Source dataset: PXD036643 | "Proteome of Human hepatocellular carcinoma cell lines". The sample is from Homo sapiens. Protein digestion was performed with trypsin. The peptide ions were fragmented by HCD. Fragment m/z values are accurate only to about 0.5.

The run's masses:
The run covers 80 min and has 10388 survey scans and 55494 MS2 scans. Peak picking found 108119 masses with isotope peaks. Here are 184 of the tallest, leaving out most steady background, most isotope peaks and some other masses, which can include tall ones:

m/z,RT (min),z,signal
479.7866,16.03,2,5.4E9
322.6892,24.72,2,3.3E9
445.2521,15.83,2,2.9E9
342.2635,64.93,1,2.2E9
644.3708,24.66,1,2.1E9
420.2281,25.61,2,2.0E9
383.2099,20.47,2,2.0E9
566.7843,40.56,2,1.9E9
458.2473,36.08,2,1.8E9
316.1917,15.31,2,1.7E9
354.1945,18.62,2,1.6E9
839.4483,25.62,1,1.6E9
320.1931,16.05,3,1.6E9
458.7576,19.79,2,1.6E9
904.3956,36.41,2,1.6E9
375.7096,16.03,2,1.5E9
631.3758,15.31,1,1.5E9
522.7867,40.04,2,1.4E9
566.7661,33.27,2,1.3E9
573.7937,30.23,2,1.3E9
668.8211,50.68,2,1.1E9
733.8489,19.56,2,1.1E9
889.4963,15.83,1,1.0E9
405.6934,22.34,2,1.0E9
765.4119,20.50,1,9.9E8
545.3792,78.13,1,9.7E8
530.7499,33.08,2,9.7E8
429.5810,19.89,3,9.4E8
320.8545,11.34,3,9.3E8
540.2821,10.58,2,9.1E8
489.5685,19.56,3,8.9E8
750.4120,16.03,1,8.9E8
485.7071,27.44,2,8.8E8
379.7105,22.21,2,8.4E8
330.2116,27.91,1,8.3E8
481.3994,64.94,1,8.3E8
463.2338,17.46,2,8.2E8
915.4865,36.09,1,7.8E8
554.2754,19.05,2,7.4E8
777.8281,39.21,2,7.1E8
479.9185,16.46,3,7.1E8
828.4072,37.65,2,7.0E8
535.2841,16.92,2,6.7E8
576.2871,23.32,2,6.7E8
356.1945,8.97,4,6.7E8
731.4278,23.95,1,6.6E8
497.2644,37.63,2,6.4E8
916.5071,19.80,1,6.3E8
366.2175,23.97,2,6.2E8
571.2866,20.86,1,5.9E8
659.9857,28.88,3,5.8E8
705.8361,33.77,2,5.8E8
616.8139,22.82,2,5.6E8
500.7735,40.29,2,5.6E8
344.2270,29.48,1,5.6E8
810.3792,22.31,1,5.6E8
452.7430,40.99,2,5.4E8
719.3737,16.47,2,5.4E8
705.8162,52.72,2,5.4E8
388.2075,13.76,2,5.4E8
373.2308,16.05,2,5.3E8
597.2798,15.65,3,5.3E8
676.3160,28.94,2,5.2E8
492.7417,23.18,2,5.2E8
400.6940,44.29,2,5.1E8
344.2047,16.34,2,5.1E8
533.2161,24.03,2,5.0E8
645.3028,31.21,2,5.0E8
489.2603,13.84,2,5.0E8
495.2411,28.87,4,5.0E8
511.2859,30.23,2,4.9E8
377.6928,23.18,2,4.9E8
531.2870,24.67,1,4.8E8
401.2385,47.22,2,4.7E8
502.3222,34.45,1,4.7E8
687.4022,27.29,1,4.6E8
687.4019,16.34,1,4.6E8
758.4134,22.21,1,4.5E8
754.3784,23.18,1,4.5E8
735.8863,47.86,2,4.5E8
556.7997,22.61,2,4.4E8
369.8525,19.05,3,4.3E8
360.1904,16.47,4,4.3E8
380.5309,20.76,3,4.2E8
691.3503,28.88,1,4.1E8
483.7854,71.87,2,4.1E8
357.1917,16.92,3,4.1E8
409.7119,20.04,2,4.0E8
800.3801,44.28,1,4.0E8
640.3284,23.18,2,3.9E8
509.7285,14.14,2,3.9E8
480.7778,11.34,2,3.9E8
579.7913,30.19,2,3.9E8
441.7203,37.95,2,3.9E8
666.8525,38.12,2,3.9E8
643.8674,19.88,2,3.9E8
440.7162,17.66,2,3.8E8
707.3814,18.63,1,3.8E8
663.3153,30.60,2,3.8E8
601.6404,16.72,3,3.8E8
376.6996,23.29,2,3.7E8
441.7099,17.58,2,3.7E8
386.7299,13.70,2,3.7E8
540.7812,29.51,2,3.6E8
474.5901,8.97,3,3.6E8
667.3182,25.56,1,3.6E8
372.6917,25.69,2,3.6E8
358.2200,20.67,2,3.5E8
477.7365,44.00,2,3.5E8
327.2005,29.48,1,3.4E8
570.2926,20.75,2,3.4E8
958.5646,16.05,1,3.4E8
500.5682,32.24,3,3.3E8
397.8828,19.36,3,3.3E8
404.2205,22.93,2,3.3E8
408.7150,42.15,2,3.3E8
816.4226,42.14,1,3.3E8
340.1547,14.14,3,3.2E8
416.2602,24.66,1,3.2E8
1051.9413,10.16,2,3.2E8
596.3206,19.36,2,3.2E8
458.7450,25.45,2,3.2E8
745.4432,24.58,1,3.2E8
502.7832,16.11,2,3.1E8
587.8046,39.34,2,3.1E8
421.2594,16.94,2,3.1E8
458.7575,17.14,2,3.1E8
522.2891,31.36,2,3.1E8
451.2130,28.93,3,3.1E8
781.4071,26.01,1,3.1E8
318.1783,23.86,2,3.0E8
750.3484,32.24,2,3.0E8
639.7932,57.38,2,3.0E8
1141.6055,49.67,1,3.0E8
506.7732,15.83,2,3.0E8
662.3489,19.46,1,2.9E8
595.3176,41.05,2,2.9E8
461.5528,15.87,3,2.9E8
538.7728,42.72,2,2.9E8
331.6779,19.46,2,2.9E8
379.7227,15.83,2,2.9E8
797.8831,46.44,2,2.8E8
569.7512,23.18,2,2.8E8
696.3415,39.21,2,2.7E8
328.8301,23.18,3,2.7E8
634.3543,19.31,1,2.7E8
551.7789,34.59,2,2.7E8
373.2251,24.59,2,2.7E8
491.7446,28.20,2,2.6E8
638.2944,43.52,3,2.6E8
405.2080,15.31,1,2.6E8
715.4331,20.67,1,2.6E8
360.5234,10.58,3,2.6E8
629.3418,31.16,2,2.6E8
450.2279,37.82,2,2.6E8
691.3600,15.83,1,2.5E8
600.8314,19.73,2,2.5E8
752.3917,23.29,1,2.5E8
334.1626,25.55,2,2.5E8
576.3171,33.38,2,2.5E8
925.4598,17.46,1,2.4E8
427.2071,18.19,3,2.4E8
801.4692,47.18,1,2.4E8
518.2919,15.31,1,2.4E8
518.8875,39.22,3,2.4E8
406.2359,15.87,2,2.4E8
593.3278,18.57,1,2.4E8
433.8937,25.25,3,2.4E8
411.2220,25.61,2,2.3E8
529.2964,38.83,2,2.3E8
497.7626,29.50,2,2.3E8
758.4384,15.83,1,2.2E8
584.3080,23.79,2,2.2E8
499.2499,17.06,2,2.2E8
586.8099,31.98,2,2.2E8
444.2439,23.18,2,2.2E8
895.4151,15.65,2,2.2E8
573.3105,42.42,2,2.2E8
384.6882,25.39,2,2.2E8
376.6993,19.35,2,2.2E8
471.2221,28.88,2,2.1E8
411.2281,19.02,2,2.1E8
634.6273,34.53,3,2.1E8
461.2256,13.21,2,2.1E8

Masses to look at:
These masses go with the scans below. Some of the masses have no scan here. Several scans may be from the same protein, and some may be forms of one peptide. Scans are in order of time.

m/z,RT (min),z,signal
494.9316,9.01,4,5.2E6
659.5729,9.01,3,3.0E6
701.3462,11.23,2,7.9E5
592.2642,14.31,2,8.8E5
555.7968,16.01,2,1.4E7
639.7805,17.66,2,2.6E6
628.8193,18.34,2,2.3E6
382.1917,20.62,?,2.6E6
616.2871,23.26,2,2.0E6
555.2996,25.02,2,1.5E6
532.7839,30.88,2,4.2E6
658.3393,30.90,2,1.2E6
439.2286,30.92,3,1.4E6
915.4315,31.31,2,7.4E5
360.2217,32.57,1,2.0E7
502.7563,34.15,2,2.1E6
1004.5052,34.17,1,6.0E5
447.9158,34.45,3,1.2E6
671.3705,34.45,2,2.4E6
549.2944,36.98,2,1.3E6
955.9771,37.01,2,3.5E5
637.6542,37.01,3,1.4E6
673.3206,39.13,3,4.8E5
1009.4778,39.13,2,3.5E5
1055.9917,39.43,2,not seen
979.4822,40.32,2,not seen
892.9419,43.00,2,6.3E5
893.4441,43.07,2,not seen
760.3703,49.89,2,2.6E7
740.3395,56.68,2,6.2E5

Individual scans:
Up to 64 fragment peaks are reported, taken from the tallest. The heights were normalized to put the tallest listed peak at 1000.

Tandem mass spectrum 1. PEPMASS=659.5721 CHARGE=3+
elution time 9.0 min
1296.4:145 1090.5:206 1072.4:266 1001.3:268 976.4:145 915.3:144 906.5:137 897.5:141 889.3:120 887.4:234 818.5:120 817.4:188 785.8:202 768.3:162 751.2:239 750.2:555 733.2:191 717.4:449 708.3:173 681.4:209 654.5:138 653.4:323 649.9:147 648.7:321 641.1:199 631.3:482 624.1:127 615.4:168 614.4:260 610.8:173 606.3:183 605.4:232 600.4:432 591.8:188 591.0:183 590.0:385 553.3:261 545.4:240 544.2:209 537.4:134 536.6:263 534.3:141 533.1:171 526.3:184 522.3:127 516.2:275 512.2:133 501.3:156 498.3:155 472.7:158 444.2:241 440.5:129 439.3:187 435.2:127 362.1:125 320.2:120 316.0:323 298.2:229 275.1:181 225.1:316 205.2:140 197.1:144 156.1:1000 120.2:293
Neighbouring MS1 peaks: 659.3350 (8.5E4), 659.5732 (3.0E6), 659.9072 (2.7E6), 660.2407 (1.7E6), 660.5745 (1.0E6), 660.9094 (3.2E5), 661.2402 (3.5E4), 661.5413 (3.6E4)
Proposed peptides: {"FGDSHHSHAGGHC[+57.0215]GGC[+57.0215]C[+57.0215]H": "very high, 99%"}
Ion assignments:
- 156.1: y1
- 316.0: y2
- 533.1: y4
- 590.0: y5
- 750.2: y6
- 1001.3: y9
- 1296.4: y12
- 648.7: y12++
- 717.4: y13++
- 785.8: y14++
- 553.3: y15+++
- 591.8: y16+++
- 915.3: y17++
- 610.8: y17+++
- 205.2: b2
- 320.2: b3
- 544.2: b5
- 681.4: b6
- 768.3: b7
- 976.4: b9
- 1090.5: b11
- 614.4: b12++
- 298.2: y2-H2O
- 906.5: y17-H2O++
- 444.2: y7++ or b8-H2O++
- 472.7: y8++ or y13-H2O+++
- 501.3: y9++ or b15+++
- 536.6: y10++ or b11-H2O++
- 605.4: y11++ or b12-H2O++
- 887.4: y7 or b8-H2O
- 1072.4: y10 or b11-H2O
- 591.0: y5 isotope

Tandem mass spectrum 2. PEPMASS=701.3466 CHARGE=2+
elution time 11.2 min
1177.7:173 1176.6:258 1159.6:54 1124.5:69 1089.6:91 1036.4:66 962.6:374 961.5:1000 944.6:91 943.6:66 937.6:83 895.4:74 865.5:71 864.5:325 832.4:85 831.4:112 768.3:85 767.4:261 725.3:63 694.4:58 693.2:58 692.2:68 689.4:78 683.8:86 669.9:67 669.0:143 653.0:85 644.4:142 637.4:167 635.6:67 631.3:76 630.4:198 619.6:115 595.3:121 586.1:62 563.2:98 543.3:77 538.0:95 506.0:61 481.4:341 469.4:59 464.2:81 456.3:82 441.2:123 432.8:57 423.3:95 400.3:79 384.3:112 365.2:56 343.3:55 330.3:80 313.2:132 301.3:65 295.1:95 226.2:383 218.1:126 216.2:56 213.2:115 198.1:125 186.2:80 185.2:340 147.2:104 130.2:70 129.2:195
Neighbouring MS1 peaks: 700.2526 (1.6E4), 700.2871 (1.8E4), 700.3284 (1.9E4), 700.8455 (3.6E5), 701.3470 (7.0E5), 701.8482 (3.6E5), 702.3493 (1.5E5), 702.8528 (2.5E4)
Proposed peptides: {"PQSQPPHSSPSPR": "very high, 99%"}
Ion assignments:
- 456.3: y4
- 543.3: y5
- 630.4: y6
- 767.4: y7
- 384.3: y7++
- 864.5: y8
- 432.8: y8++
- 961.5: y9
- 481.4: y9++
- 1089.6: y10
- 1176.6: y11
- 653.0: y12++
- 226.2: b2
- 313.2: b3
- 441.2: b4
- 943.6: y9-H2O
- 944.6: y9-NH3
- 1159.6: y11-NH3
- 295.1: b3-H2O
- 423.3: b4-H2O
- 198.1: a2
- 631.3: y6 isotope
- 768.3: y7 isotope
- 865.5: y8 isotope
- 962.6: y9 isotope
- 1177.7: y11 isotope

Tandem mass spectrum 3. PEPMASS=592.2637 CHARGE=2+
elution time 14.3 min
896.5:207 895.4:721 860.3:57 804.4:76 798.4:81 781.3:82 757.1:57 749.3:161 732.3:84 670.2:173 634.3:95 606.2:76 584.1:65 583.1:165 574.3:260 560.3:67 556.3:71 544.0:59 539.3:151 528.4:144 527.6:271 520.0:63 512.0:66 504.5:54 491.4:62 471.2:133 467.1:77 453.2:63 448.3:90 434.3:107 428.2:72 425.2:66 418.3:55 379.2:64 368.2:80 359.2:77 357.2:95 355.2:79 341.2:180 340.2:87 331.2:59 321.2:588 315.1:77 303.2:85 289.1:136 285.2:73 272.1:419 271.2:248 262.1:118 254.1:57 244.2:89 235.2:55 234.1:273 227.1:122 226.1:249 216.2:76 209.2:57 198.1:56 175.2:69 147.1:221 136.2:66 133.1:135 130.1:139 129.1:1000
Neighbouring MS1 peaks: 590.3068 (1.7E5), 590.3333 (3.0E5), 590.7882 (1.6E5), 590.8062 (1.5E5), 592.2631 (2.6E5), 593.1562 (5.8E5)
Proposed peptides: {"C[+57.0215]KPQMNYDK": "very high, 99%"}
Ion assignments:
- 147.1: y1
- 262.1: y2
- 425.2: y3
- 539.3: y4
- 670.2: y5
- 798.4: y6
- 895.4: y7
- 448.3: y7++
- 289.1: b2
- 129.1: y1-H2O
- 244.2: y2-H2O
- 781.3: y6-NH3
- 271.2: b2-H2O
- 272.1: b2-NH3
- 368.2: b3-H2O
- 133.1: a1
- 583.1: precursor-H2O++
- 136.2: imm. Y
- 896.5: y7 isotope

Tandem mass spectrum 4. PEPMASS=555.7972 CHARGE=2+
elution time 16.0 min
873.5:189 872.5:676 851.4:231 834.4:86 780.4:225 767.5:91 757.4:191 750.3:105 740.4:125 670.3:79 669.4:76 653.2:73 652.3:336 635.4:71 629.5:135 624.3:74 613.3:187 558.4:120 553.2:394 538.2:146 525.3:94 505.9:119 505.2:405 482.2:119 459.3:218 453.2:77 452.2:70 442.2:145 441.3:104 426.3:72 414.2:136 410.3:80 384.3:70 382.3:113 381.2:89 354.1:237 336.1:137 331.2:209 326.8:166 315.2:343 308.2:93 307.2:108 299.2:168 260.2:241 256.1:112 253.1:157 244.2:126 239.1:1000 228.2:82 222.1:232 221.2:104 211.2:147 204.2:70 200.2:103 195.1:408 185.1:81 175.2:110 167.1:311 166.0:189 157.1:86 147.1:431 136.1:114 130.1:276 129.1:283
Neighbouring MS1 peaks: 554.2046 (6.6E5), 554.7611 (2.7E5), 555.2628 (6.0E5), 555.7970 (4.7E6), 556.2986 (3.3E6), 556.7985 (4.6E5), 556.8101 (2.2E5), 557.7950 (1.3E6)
Proposed peptides: {"THDQAVQALK": "very high, 99%"}
Ion assignments:
- 147.1: y1
- 260.2: y2
- 331.2: y3
- 459.3: y4
- 558.4: y5
- 629.5: y6
- 315.2: y6++
- 757.4: y7
- 872.5: y8
- 505.2: y9++
- 239.1: b2
- 354.1: b3
- 482.2: b4
- 553.2: b5
- 652.3: b6
- 780.4: b7
- 851.4: b8
- 426.3: b8++
- 129.1: y1-H2O
- 441.3: y4-H2O
- 442.2: y4-NH3
- 740.4: y7-NH3
- 336.1: b3-H2O
- 635.4: b6-NH3
- 834.4: b8-NH3
- 211.2: a2
- 624.3: a6
- 653.2: b6 isotope
- 873.5: y8 isotope

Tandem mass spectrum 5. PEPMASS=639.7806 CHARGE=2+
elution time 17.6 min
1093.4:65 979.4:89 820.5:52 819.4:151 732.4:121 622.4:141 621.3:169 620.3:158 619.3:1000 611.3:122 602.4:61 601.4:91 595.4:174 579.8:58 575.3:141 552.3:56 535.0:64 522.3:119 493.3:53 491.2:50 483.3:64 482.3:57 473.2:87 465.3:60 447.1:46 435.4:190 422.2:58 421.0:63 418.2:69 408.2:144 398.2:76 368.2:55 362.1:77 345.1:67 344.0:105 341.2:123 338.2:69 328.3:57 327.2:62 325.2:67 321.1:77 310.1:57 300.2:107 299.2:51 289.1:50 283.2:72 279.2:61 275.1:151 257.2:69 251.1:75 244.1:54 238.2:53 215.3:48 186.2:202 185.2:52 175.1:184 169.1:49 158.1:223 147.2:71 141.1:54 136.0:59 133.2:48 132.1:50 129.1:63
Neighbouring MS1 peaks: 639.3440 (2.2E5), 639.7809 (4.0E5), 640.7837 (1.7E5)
Proposed peptides: {"NANC[+57.0215]SLPSC[+57.0215]QK": "very high, 99%"}
Ion assignments:
- 147.2: y1
- 275.1: y2
- 435.4: y3
- 522.3: y4
- 619.3: y5
- 732.4: y6
- 819.4: y7
- 979.4: y8
- 1093.4: y9
- 186.2: b2
- 300.2: b3
- 129.1: y1-H2O
- 257.2: y2-H2O
- 418.2: y3-NH3
- 601.4: y5-H2O
- 169.1: b2-NH3
- 283.2: b3-NH3
- 158.1: a2
- 620.3: y5 isotope
- 820.5: y7 isotope

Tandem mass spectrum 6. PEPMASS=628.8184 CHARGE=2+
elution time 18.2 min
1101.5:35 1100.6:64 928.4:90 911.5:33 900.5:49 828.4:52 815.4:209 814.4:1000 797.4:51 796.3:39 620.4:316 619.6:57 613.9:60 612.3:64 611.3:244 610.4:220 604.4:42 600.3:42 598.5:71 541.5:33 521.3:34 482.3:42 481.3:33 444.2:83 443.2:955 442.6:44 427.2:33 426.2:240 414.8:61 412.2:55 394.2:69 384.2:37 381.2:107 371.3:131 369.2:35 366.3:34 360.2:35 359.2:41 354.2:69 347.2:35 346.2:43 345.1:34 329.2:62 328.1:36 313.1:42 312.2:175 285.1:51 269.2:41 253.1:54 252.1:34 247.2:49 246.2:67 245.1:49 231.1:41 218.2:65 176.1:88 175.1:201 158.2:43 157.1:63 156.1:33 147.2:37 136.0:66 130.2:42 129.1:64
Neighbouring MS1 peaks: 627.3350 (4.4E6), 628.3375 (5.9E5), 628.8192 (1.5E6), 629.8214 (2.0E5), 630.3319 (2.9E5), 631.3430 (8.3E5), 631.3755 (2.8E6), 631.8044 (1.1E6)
Proposed peptides: {"RGNDPLTSSPGR": "very high, 99%"}
Ion assignments:
- 175.1: y1
- 329.2: y3
- 604.4: y6
- 359.2: y7++
- 814.4: y8
- 1100.6: y11
- 328.1: b3
- 443.2: b4
- 928.4: b9
- 157.1: y1-H2O
- 312.2: y3-NH3
- 796.3: y8-H2O
- 797.4: y8-NH3
- 426.2: b4-NH3
- 129.1: a1
- 427.2: b4-NH3 isotope
- 444.2: b4 isotope
- 815.4: y8 isotope
- 1101.5: y11 isotope

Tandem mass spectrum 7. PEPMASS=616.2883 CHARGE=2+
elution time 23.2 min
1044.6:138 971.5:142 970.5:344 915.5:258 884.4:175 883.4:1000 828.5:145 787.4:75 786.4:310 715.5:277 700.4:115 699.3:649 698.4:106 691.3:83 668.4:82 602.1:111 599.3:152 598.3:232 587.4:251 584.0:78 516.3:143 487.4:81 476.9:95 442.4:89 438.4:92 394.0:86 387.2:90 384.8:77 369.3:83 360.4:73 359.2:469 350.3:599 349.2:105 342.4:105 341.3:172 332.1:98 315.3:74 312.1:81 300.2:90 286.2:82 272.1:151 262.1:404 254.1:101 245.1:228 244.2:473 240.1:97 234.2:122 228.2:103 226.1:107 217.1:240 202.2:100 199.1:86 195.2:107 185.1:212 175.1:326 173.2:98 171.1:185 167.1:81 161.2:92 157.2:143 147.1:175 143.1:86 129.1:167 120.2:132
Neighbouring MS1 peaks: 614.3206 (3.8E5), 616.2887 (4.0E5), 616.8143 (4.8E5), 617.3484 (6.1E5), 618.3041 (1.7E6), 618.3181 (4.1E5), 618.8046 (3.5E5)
Proposed peptides: {"FNSPSPQDSPR": "very high, 99%"}
Ion assignments:
- 175.1: y1
- 272.1: y2
- 359.2: y3
- 699.3: y6
- 350.3: y6++
- 786.4: y7
- 883.4: y8
- 442.4: y8++
- 970.5: y9
- 262.1: b2
- 349.2: b3
- 157.2: y1-H2O
- 254.1: y2-H2O
- 384.8: y7-H2O++
- 244.2: b2-H2O
- 332.1: b3-NH3
- 516.3: b5-NH3
- 234.2: a2
- 700.4: y6 isotope
- 787.4: y7 isotope
- 884.4: y8 isotope
- 971.5: y9 isotope

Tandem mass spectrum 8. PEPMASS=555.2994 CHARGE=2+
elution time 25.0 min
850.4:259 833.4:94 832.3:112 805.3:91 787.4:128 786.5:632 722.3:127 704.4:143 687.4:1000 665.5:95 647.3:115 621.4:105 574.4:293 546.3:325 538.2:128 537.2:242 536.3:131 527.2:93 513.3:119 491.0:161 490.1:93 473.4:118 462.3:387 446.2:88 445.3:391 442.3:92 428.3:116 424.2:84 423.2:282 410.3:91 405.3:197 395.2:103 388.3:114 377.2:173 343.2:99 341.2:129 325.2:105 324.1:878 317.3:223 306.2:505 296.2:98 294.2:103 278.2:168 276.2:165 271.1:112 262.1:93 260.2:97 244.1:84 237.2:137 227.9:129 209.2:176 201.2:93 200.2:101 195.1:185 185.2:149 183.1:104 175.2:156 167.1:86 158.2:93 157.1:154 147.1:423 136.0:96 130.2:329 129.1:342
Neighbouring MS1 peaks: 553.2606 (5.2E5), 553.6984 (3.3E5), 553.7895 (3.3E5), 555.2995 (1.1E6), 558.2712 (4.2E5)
Proposed peptides: {"EGHVLEGAGLK": "very high, 99%"}
Ion assignments:
- 147.1: y1
- 260.2: y2
- 317.3: y3
- 388.3: y4
- 445.3: y5
- 574.4: y6
- 687.4: y7
- 786.5: y8
- 462.3: y9++
- 491.0: y10++
- 324.1: b3
- 423.2: b4
- 536.3: b5
- 722.3: b7
- 850.4: b9
- 129.1: y1-H2O
- 428.3: y5-NH3
- 306.2: b3-H2O
- 647.3: b6-H2O
- 704.4: b7-H2O
- 296.2: a3
- 395.2: a4
- 546.3: precursor-H2O++
- 424.2: b4 isotope
- 446.2: y5 isotope
- 787.4: y8 isotope

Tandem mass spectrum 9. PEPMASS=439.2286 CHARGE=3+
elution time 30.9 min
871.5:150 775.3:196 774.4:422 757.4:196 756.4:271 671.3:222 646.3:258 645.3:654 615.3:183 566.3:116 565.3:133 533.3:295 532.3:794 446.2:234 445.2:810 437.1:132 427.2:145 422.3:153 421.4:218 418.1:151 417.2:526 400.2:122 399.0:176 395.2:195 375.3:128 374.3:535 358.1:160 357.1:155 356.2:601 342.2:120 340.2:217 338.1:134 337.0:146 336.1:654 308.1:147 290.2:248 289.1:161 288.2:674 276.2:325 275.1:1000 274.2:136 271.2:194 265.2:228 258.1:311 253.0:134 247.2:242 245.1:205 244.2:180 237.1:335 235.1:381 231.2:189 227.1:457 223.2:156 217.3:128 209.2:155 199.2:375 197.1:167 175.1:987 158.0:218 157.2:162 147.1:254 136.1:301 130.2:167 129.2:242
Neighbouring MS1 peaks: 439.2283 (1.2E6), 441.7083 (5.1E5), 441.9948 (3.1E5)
Proposed peptides: {"HHVAPELDELR": "very high, 99%"}
Ion assignments:
- 175.1: y1
- 288.2: y2
- 417.2: y3
- 209.2: y3++
- 532.3: y4
- 645.3: y5
- 774.4: y6
- 871.5: y7
- 275.1: b2
- 374.3: b3
- 445.2: b4
- 223.2: b4++
- 671.3: b6
- 336.1: b6++
- 271.2: y2-NH3
- 400.2: y3-NH3
- 356.2: b3-H2O
- 247.2: a2
- 427.2: b4-H2O or y7-H2O++
- 357.1: b3-H2O isotope
- 375.3: b3 isotope
- 418.1: y3 isotope
- 446.2: b4 isotope
- 533.3: y4 isotope
- 646.3: y5 isotope
- 775.3: y6 isotope

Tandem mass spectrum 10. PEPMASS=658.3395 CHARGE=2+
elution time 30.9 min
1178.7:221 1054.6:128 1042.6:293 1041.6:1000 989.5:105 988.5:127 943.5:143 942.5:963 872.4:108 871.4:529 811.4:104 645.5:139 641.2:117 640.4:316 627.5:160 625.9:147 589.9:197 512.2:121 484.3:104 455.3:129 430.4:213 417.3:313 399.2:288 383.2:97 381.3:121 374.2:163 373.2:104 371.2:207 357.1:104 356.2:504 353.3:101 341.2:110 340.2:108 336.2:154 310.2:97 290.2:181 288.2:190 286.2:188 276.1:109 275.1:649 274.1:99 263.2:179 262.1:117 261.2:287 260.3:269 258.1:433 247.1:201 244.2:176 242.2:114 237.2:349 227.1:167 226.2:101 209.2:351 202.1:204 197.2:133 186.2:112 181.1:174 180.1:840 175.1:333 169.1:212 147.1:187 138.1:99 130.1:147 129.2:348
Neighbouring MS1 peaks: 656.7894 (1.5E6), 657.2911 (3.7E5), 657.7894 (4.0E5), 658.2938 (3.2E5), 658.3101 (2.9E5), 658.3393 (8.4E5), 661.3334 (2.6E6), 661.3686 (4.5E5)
The same neutral mass as scan 9, at another charge and at about the same time. Recurring here: that scan's b2, b3, y1, y2, y3, y5 and y7.
Proposed peptides: {"HHVAPELDELR": "very high, 99%"}
Ion assignments:
- 175.1: y1
- 288.2: y2
- 417.3: y3
- 645.5: y5
- 871.4: y7
- 942.5: y8
- 1041.6: y9
- 1178.7: y10
- 589.9: y10++
- 275.1: b2
- 374.2: b3
- 356.2: b3-H2O
- 247.1: a2
- 357.1: b3-H2O isotope
- 872.4: y7 isotope
- 943.5: y8 isotope
- 1042.6: y9 isotope

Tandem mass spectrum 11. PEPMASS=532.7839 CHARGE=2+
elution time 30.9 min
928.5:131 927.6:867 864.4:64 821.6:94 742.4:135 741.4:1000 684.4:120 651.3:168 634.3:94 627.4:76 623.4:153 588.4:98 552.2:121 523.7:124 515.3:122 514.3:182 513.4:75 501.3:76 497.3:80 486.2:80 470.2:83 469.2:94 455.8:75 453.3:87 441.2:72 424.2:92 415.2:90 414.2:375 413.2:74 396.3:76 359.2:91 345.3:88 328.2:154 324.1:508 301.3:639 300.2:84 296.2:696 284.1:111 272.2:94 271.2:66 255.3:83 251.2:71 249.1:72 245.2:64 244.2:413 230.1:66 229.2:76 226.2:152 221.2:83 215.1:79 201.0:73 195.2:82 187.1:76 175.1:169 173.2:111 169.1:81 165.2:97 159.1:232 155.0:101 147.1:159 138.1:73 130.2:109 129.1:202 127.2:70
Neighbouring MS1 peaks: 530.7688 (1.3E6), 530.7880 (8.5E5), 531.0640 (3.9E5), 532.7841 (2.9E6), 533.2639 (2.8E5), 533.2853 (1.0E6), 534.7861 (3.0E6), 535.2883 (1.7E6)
Proposed peptides: {"HWGGNVLGPK": "very high, 99%"}
Ion assignments:
- 147.1: y1
- 244.2: y2
- 301.3: y3
- 414.2: y4
- 513.4: y5
- 627.4: y6
- 684.4: y7
- 741.4: y8
- 927.6: y9
- 324.1: b2
- 552.2: b5
- 651.3: b6
- 129.1: y1-H2O
- 226.2: y2-H2O
- 284.1: y3-NH3
- 396.3: y4-H2O
- 634.3: b6-NH3
- 296.2: a2
- 523.7: precursor-H2O++
- 159.1: imm. W
- 415.2: y4 isotope
- 742.4: y8 isotope
- 928.5: y9 isotope

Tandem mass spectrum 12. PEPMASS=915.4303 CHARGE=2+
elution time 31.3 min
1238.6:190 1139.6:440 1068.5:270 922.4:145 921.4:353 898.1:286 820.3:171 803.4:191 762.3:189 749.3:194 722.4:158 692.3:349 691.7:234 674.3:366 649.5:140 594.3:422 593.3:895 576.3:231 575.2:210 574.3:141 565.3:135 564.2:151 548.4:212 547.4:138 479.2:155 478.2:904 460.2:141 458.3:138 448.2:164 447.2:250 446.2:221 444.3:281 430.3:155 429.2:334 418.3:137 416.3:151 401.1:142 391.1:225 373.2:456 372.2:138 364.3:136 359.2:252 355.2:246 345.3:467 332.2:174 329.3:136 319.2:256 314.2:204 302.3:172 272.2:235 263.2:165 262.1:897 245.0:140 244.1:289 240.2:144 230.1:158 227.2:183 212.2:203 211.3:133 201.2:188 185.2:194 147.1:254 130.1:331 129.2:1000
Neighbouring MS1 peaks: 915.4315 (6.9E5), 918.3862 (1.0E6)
Proposed peptides: {"KTC[+57.0215]TTVAFTQVN[+0.9840]SEDK": "very high, 99%"}
Ion assignments:
- 147.1: y1
- 262.1: y2
- 391.1: y3
- 478.2: y4
- 593.3: y5
- 692.3: y6
- 820.3: y7
- 921.4: y8
- 1068.5: y9
- 1139.6: y10
- 1238.6: y11
- 230.1: b2
- 762.3: b7
- 129.2: y1-H2O
- 244.1: y2-H2O
- 460.2: y4-H2O
- 212.2: b2-H2O
- 372.2: b3-H2O
- 574.3: b5-H2O
- 564.2: a5
- 373.2: b3-NH3 or y3-H2O
- 575.2: y5-H2O or b5-NH3
- 674.3: b6-NH3 or y6-H2O
- 479.2: y4 isotope
- 594.3: y5 isotope
- 922.4: y8 isotope

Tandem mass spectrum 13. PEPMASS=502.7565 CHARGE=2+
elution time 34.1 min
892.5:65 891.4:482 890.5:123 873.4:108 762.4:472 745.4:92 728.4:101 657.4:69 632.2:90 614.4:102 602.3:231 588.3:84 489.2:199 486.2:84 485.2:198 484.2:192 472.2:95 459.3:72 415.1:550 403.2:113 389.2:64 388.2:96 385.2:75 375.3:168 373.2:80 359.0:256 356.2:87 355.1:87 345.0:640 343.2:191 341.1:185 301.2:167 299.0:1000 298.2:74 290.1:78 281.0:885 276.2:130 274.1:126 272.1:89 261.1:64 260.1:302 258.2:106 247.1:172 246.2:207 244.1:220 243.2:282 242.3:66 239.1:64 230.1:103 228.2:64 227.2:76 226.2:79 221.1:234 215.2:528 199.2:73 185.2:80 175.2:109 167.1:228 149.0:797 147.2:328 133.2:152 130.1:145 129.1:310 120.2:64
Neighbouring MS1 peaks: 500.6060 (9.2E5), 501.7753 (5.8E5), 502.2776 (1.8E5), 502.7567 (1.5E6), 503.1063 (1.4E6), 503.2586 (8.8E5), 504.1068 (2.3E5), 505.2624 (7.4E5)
Proposed peptides: {"IEC[+57.0215]LNDIK": "very high, 99%"}
Ion assignments:
- 147.2: y1
- 260.1: y2
- 375.3: y3
- 489.2: y4
- 602.3: y5
- 762.4: y6
- 891.4: y7
- 243.2: b2
- 403.2: b3
- 129.1: y1-H2O
- 242.3: y2-H2O
- 472.2: y4-NH3
- 873.4: y7-H2O
- 385.2: b3-H2O
- 728.4: b6-NH3
- 215.2: a2
- 745.4: b6 or y6-NH3
- 892.5: y7 isotope

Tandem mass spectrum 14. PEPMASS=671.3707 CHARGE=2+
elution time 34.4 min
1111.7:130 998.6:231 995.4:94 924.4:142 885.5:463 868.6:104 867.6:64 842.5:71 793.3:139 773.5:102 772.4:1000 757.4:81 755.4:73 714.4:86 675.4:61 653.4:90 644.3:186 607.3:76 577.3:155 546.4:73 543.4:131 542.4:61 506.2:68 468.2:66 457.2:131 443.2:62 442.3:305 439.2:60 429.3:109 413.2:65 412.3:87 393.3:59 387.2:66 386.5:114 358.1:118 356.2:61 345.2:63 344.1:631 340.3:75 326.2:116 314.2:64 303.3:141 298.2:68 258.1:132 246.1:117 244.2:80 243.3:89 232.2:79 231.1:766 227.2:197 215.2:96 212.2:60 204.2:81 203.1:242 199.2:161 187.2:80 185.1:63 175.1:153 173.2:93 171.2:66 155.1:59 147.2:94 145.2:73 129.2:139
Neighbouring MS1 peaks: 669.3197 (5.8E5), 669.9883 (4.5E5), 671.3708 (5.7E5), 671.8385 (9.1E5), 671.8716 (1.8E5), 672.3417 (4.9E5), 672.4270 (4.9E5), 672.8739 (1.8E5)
Proposed peptides: {"TELILPEQDRK": "very high, 99%"}
Ion assignments:
- 147.2: y1
- 303.3: y2
- 546.4: y4
- 675.4: y5
- 772.4: y6
- 885.5: y7
- 998.6: y8
- 1111.7: y9
- 231.1: b2
- 344.1: b3
- 457.2: b4
- 924.4: b8
- 129.2: y1-H2O
- 755.4: y6-NH3
- 867.6: y7-H2O
- 326.2: b3-H2O
- 439.2: b4-H2O
- 203.1: a2
- 429.3: a4
- 542.4: a5
- 773.5: y6 isotope

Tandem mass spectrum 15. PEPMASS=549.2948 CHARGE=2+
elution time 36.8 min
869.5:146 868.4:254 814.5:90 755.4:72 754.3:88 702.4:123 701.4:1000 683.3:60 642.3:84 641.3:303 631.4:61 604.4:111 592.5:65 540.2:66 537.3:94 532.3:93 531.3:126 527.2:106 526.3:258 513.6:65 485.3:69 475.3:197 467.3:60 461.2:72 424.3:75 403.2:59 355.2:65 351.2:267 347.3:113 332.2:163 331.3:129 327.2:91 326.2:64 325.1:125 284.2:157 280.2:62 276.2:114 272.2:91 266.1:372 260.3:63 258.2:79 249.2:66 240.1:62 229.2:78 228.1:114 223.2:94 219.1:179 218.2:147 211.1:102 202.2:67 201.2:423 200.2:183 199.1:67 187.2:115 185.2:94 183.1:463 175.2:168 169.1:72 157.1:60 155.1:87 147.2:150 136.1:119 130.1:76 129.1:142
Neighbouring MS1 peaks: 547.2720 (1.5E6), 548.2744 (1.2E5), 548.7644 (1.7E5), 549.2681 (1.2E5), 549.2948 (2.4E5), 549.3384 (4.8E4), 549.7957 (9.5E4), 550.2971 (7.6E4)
Proposed peptides: {"EGPLPEGASLK": "very high, 99%"}
Ion assignments:
- 147.2: y1
- 260.3: y2
- 347.3: y3
- 475.3: y5
- 604.4: y6
- 701.4: y7
- 351.2: y7++
- 814.5: y8
- 187.2: b2
- 284.2: b3
- 129.1: y1-H2O
- 683.3: y7-H2O
- 169.1: b2-H2O
- 266.1: b3-H2O
- 702.4: y7 isotope

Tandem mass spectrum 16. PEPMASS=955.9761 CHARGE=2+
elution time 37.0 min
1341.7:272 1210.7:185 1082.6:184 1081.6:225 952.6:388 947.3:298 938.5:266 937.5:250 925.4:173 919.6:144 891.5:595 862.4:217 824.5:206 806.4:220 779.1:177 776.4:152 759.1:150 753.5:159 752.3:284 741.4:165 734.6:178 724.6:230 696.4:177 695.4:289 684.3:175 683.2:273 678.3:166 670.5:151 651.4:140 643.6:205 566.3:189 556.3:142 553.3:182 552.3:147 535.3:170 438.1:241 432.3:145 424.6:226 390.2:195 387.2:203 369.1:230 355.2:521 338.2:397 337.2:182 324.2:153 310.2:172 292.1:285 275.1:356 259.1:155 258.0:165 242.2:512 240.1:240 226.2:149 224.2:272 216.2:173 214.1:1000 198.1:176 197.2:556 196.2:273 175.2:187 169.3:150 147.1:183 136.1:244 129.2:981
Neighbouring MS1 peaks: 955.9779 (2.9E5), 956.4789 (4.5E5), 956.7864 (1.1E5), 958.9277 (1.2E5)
Proposed peptides: {"QLLSQMEEKEEQYKK": "very high, 99%"}
Ion assignments:
- 147.1: y1
- 275.1: y2
- 566.3: y4
- 695.4: y5
- 824.5: y6
- 952.6: y7
- 1081.6: y8
- 1210.7: y9
- 1341.7: y10
- 779.1: y12++
- 242.2: b2
- 355.2: b3
- 678.3: y5-NH3
- 806.4: y6-H2O
- 224.2: b2-H2O
- 337.2: b3-H2O
- 338.2: b3-NH3
- 552.3: b5-H2O
- 553.3: b5-NH3
- 214.1: a2
- 129.2: y1-H2O or y2-H2O++
- 947.3: precursor-H2O++
- 136.1: imm. Y
- 1082.6: y8 isotope

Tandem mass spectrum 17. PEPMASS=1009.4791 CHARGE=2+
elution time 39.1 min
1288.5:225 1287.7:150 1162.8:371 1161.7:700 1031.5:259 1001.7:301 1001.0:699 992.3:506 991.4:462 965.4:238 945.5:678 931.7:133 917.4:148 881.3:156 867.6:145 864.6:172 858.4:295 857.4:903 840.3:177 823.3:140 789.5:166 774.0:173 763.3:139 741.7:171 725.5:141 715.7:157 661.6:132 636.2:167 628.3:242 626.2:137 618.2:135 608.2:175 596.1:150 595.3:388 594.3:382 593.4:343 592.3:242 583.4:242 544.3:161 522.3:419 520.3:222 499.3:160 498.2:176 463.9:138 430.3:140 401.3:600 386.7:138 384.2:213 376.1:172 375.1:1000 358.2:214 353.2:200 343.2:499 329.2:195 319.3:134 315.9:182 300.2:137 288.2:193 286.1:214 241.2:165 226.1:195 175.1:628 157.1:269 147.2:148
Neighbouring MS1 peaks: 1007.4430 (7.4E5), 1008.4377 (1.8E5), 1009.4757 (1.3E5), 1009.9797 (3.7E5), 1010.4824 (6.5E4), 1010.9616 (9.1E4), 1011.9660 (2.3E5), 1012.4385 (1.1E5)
Proposed peptides: {"REDNLNDSSQQLQDSLR": "very high, 99%"}
Ion assignments:
- 175.1: y1
- 288.2: y2
- 375.1: y3
- 618.2: y5
- 1161.7: y10
- 931.7: y16++
- 286.1: b2
- 401.3: b3
- 628.3: b5
- 857.4: b7
- 1031.5: b9
- 1287.7: b11
- 157.1: y1-H2O
- 358.2: y3-NH3
- 384.2: b3-NH3
- 498.2: b4-NH3
- 840.3: b7-NH3
- 376.1: y3 isotope
- 858.4: b7 isotope
- 1162.8: y10 isotope

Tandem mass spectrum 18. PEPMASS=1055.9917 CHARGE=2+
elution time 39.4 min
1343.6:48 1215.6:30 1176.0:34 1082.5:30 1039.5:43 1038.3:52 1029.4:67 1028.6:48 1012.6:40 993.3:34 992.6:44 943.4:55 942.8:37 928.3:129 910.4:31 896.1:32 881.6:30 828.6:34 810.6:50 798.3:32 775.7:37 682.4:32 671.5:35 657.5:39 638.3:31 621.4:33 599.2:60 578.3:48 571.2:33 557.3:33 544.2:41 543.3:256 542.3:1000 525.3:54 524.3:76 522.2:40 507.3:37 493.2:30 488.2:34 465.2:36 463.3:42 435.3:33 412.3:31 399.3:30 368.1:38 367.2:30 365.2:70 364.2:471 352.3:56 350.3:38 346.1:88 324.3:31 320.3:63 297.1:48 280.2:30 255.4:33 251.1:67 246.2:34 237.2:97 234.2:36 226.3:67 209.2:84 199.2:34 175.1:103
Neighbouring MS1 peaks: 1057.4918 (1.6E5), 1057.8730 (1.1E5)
Proposed peptides: {"ILHVN[+0.9840]GFNGEGGEEDPQAAR": "high, 95%"}
Ion assignments:
- 175.1: y1
- 246.2: y2
- 542.3: y5
- 1029.4: y10
- 1215.6: y12
- 364.2: b3
- 463.3: b4
- 578.3: b5
- 1082.5: b10
- 524.3: y5-H2O
- 209.2: b2-H2O
- 346.1: b3-H2O
- 199.2: a2
- 435.3: a4
- 365.2: b3 isotope
- 543.3: y5 isotope

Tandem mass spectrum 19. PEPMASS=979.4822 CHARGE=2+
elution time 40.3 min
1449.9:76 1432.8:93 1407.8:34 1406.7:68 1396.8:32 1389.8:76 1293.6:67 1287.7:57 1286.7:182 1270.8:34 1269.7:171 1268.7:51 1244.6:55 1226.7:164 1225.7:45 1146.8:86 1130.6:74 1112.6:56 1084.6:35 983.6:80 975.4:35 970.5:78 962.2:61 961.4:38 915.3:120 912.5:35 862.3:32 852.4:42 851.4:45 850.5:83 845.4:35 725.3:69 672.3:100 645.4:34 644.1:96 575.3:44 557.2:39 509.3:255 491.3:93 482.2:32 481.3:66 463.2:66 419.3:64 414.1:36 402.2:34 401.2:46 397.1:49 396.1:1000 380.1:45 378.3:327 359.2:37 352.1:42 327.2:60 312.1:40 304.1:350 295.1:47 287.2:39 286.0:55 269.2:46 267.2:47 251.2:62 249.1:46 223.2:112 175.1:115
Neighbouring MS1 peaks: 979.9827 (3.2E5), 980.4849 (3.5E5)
Proposed peptides: {"EEHIYPTIIGTERDER": "very high, 99%"}
Ion assignments:
- 175.1: y1
- 304.1: y2
- 419.3: y3
- 575.3: y4
- 862.3: y7
- 1286.7: y11
- 644.1: y11++
- 1449.9: y12
- 850.5: y14++
- 915.3: y15++
- 396.1: b3
- 509.3: b4
- 672.3: b5
- 983.6: b8
- 401.2: y3-H2O
- 557.2: y4-H2O
- 845.4: y7-NH3
- 1268.7: y11-H2O
- 1269.7: y11-NH3
- 1432.8: y12-NH3
- 378.3: b3-H2O
- 491.3: b4-H2O
- 481.3: a4
- 1226.7: a11
- 970.5: precursor-H2O++
- 397.1: b3 isotope
- 1270.8: y11-NH3 isotope
- 1287.7: y11 isotope

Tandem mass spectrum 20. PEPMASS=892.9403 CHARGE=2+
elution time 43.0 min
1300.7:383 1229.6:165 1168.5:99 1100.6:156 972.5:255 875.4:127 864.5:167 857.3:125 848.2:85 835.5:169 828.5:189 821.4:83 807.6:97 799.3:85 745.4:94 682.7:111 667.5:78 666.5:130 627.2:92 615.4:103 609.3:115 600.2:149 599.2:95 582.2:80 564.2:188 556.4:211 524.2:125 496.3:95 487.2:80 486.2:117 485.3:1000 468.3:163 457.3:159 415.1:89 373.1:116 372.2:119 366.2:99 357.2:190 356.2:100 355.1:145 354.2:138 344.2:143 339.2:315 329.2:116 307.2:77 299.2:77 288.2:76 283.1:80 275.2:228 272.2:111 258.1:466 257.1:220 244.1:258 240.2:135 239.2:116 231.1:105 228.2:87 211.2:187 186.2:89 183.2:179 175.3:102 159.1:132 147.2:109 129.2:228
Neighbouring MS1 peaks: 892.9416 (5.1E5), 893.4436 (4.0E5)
Proposed peptides: {"KGWLDQEDQEAPLQK": "very high, 99%"}
Ion assignments:
- 147.2: y1
- 275.2: y2
- 556.4: y5
- 1300.7: y11
- 186.2: b2
- 372.2: b3
- 600.2: b5
- 857.3: b7
- 972.5: b8
- 1100.6: b9
- 1229.6: b10
- 129.2: y1-H2O
- 257.1: y2-H2O
- 258.1: y2-NH3
- 1168.5: y10-NH3
- 354.2: b3-H2O
- 355.1: b3-NH3
- 582.2: b5-H2O
- 344.2: a3
- 457.3: a4
- 468.3: b4-NH3 or y4-NH3
- 485.3: y4 or b4
- 159.1: imm. W

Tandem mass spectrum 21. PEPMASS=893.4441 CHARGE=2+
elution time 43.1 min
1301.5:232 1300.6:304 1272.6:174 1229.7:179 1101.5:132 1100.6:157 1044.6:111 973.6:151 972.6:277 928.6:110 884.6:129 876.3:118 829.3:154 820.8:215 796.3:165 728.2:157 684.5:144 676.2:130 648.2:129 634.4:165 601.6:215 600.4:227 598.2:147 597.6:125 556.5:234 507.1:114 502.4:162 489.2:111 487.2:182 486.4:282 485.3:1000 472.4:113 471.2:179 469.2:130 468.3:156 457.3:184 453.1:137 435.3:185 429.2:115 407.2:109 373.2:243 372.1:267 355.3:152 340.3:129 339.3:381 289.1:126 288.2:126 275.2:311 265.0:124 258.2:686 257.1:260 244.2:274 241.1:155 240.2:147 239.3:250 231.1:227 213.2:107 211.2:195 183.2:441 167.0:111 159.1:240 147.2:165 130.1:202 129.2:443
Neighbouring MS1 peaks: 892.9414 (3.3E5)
Proposed peptides: {"KGWLDQEDQEAPLQK selected as M+1": "very high, 99%"}
Ion assignments:
- 147.2: y1
- 275.2: y2
- 556.5: y5
- 407.2: y7++
- 928.6: y8
- 1300.6: y11
- 372.1: b3
- 600.4: b5
- 972.6: b8
- 1100.6: b9
- 129.2: y1-H2O
- 257.1: y2-H2O
- 258.2: y2-NH3
- 457.3: a4
- 1272.6: a11
- 468.3: y4-NH3 or b4-NH3
- 485.3: y4 or b4
- 159.1: imm. W
- 973.6: b8 isotope
- 1101.5: b9 isotope
- 1301.5: y11 isotope

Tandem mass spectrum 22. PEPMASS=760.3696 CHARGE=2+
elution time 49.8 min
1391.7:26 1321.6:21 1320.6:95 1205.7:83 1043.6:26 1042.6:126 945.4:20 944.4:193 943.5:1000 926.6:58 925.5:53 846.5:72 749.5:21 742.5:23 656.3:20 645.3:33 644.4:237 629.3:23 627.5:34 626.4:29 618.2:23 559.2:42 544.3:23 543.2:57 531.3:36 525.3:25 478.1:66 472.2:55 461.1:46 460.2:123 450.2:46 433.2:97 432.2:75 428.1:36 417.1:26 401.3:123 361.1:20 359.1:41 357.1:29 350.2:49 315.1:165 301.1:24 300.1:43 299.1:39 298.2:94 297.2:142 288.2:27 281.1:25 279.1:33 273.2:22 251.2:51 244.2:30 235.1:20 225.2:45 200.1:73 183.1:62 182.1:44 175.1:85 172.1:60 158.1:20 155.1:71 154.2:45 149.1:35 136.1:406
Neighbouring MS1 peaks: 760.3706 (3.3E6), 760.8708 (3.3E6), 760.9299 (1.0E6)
Proposed peptides: {"QADYVPSDQDLLR": "very high, 99%"}
Ion assignments:
- 175.1: y1
- 288.2: y2
- 401.3: y3
- 644.4: y5
- 846.5: y7
- 943.5: y8
- 1042.6: y9
- 1205.7: y10
- 1320.6: y11
- 1391.7: y12
- 200.1: b2
- 315.1: b3
- 478.1: b4
- 158.1: y1-NH3
- 626.4: y5-H2O
- 742.5: y6-NH3
- 925.5: y8-H2O
- 182.1: b2-H2O
- 183.1: b2-NH3
- 297.2: b3-H2O
- 460.2: b4-H2O
- 559.2: b5-H2O
- 656.3: b6-H2O
- 172.1: a2
- 450.2: a4
- 136.1: imm. Y
- 645.3: y5 isotope
- 944.4: y8 isotope
- 1043.6: y9 isotope
- 1321.6: y11 isotope

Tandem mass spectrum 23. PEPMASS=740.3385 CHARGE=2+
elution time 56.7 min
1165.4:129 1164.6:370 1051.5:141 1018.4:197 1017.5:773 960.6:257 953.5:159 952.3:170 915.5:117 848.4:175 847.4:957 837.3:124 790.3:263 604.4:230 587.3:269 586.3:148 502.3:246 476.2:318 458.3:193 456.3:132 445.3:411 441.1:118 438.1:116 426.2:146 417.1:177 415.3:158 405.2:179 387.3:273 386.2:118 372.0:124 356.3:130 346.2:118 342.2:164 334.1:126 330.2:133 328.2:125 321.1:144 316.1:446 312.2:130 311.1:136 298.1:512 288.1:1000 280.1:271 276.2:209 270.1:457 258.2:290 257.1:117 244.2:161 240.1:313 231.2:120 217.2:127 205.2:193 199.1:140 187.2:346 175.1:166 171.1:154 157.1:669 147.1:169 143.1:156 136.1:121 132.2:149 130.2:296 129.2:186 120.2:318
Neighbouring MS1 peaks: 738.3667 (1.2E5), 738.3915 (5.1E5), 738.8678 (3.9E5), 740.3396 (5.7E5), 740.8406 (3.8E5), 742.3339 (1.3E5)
Proposed peptides: {"EWFGLGGEQAEEK": "very high, 99%"}
Ion assignments:
- 147.1: y1
- 276.2: y2
- 405.2: y3
- 476.2: y4
- 604.4: y5
- 790.3: y7
- 847.4: y8
- 960.6: y9
- 1017.5: y10
- 1164.6: y11
- 316.1: b2
- 129.2: y1-H2O
- 130.2: y1-NH3
- 258.2: y2-H2O
- 458.3: y4-H2O
- 586.3: y5-H2O
- 587.3: y5-NH3
- 298.1: b2-H2O
- 445.3: b3-H2O
- 502.3: b4-H2O
- 288.1: a2
- 120.2: imm. F
- 848.4: y8 isotope
- 1018.4: y10 isotope
- 1165.4: y11 isotope

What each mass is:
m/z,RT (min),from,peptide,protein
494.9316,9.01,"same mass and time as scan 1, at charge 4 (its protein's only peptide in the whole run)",FGDSHHSHAGGHC[+57.0215]GGC[+57.0215]C[+57.0215]H,NAA40 (rests on one peptide)
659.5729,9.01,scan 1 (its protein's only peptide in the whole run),FGDSHHSHAGGHC[+57.0215]GGC[+57.0215]C[+57.0215]H,NAA40 (rests on one peptide)
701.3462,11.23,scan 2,PQSQPPHSSPSPR,EP300 (or a close relative)
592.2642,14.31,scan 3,C[+57.0215]KPQMNYDK,ETV3 (or a close relative)
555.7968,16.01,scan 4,THDQAVQALK,SNTB2
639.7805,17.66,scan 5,NANC[+57.0215]SLPSC[+57.0215]QK,EP300 (or a close relative)
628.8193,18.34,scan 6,RGNDPLTSSPGR,MCM2
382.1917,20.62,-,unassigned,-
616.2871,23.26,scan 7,FNSPSPQDSPR,NFIC
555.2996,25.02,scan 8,EGHVLEGAGLK,AHNAK2
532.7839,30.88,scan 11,HWGGNVLGPK,RPL7A
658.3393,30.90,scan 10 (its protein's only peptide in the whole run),HHVAPELDELR,RILPL1 (rests on one peptide)
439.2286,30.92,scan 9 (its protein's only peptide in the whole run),HHVAPELDELR,RILPL1 (rests on one peptide)
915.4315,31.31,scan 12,KTC[+57.0215]TTVAFTQVN[+0.9840]SEDK,RPL7A
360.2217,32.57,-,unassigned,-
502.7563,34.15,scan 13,IEC[+57.0215]LNDIK,LPIN2
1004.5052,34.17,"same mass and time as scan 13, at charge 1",IEC[+57.0215]LNDIK,LPIN2
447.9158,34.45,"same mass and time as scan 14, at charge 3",TELILPEQDRK,AHNAK2
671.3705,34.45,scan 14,TELILPEQDRK,AHNAK2
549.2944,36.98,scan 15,EGPLPEGASLK,AHNAK2
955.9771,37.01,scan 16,QLLSQMEEKEEQYKK,GOLGA4
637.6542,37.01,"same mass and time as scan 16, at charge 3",QLLSQMEEKEEQYKK,GOLGA4
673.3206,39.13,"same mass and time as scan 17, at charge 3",REDNLNDSSQQLQDSLR,ERC1
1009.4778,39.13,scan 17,REDNLNDSSQQLQDSLR,ERC1
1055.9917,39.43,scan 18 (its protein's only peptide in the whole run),ILHVN[+0.9840]GFNGEGGEEDPQAAR,GNAS (rests on one peptide)
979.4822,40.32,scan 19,EEHIYPTIIGTERDER,PUS1
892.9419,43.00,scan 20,KGWLDQEDQEAPLQK,MAP7D3
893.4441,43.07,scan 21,KGWLDQEDQEAPLQK selected as M+1,MAP7D3
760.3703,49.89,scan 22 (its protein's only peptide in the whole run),QADYVPSDQDLLR,GNAS (rests on one peptide)
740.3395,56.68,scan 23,EWFGLGGEQAEEK,MIA2

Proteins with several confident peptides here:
- Scans 2 and 5: 2 peptides of Histone acetyltransferase p300 (EP300, Q09472). These scans cover residues 1750-1760 and 2318-2330 of its 2414 residues. Each could also come from a close relative.
- Scans 8, 14 and 15: 3 peptides of Protein AHNAK2 (AHNAK2, Q8IVF2). These scans cover residues 745-755, 3213-3223 and 5770-5780 of its 5795 residues.
- Scans 11 and 12: 2 peptides of Large ribosomal subunit protein eL8 (RPL7A, P62424). These scans cover residues 197-212 and 236-245 of its 266 residues.
- Scans 18 and 22: 2 peptides of Guanine nucleotide-binding protein G(s) subunit alpha isoforms short (GNAS, P63092). These scans cover residues 62-81 and 187-199 of its 394 residues.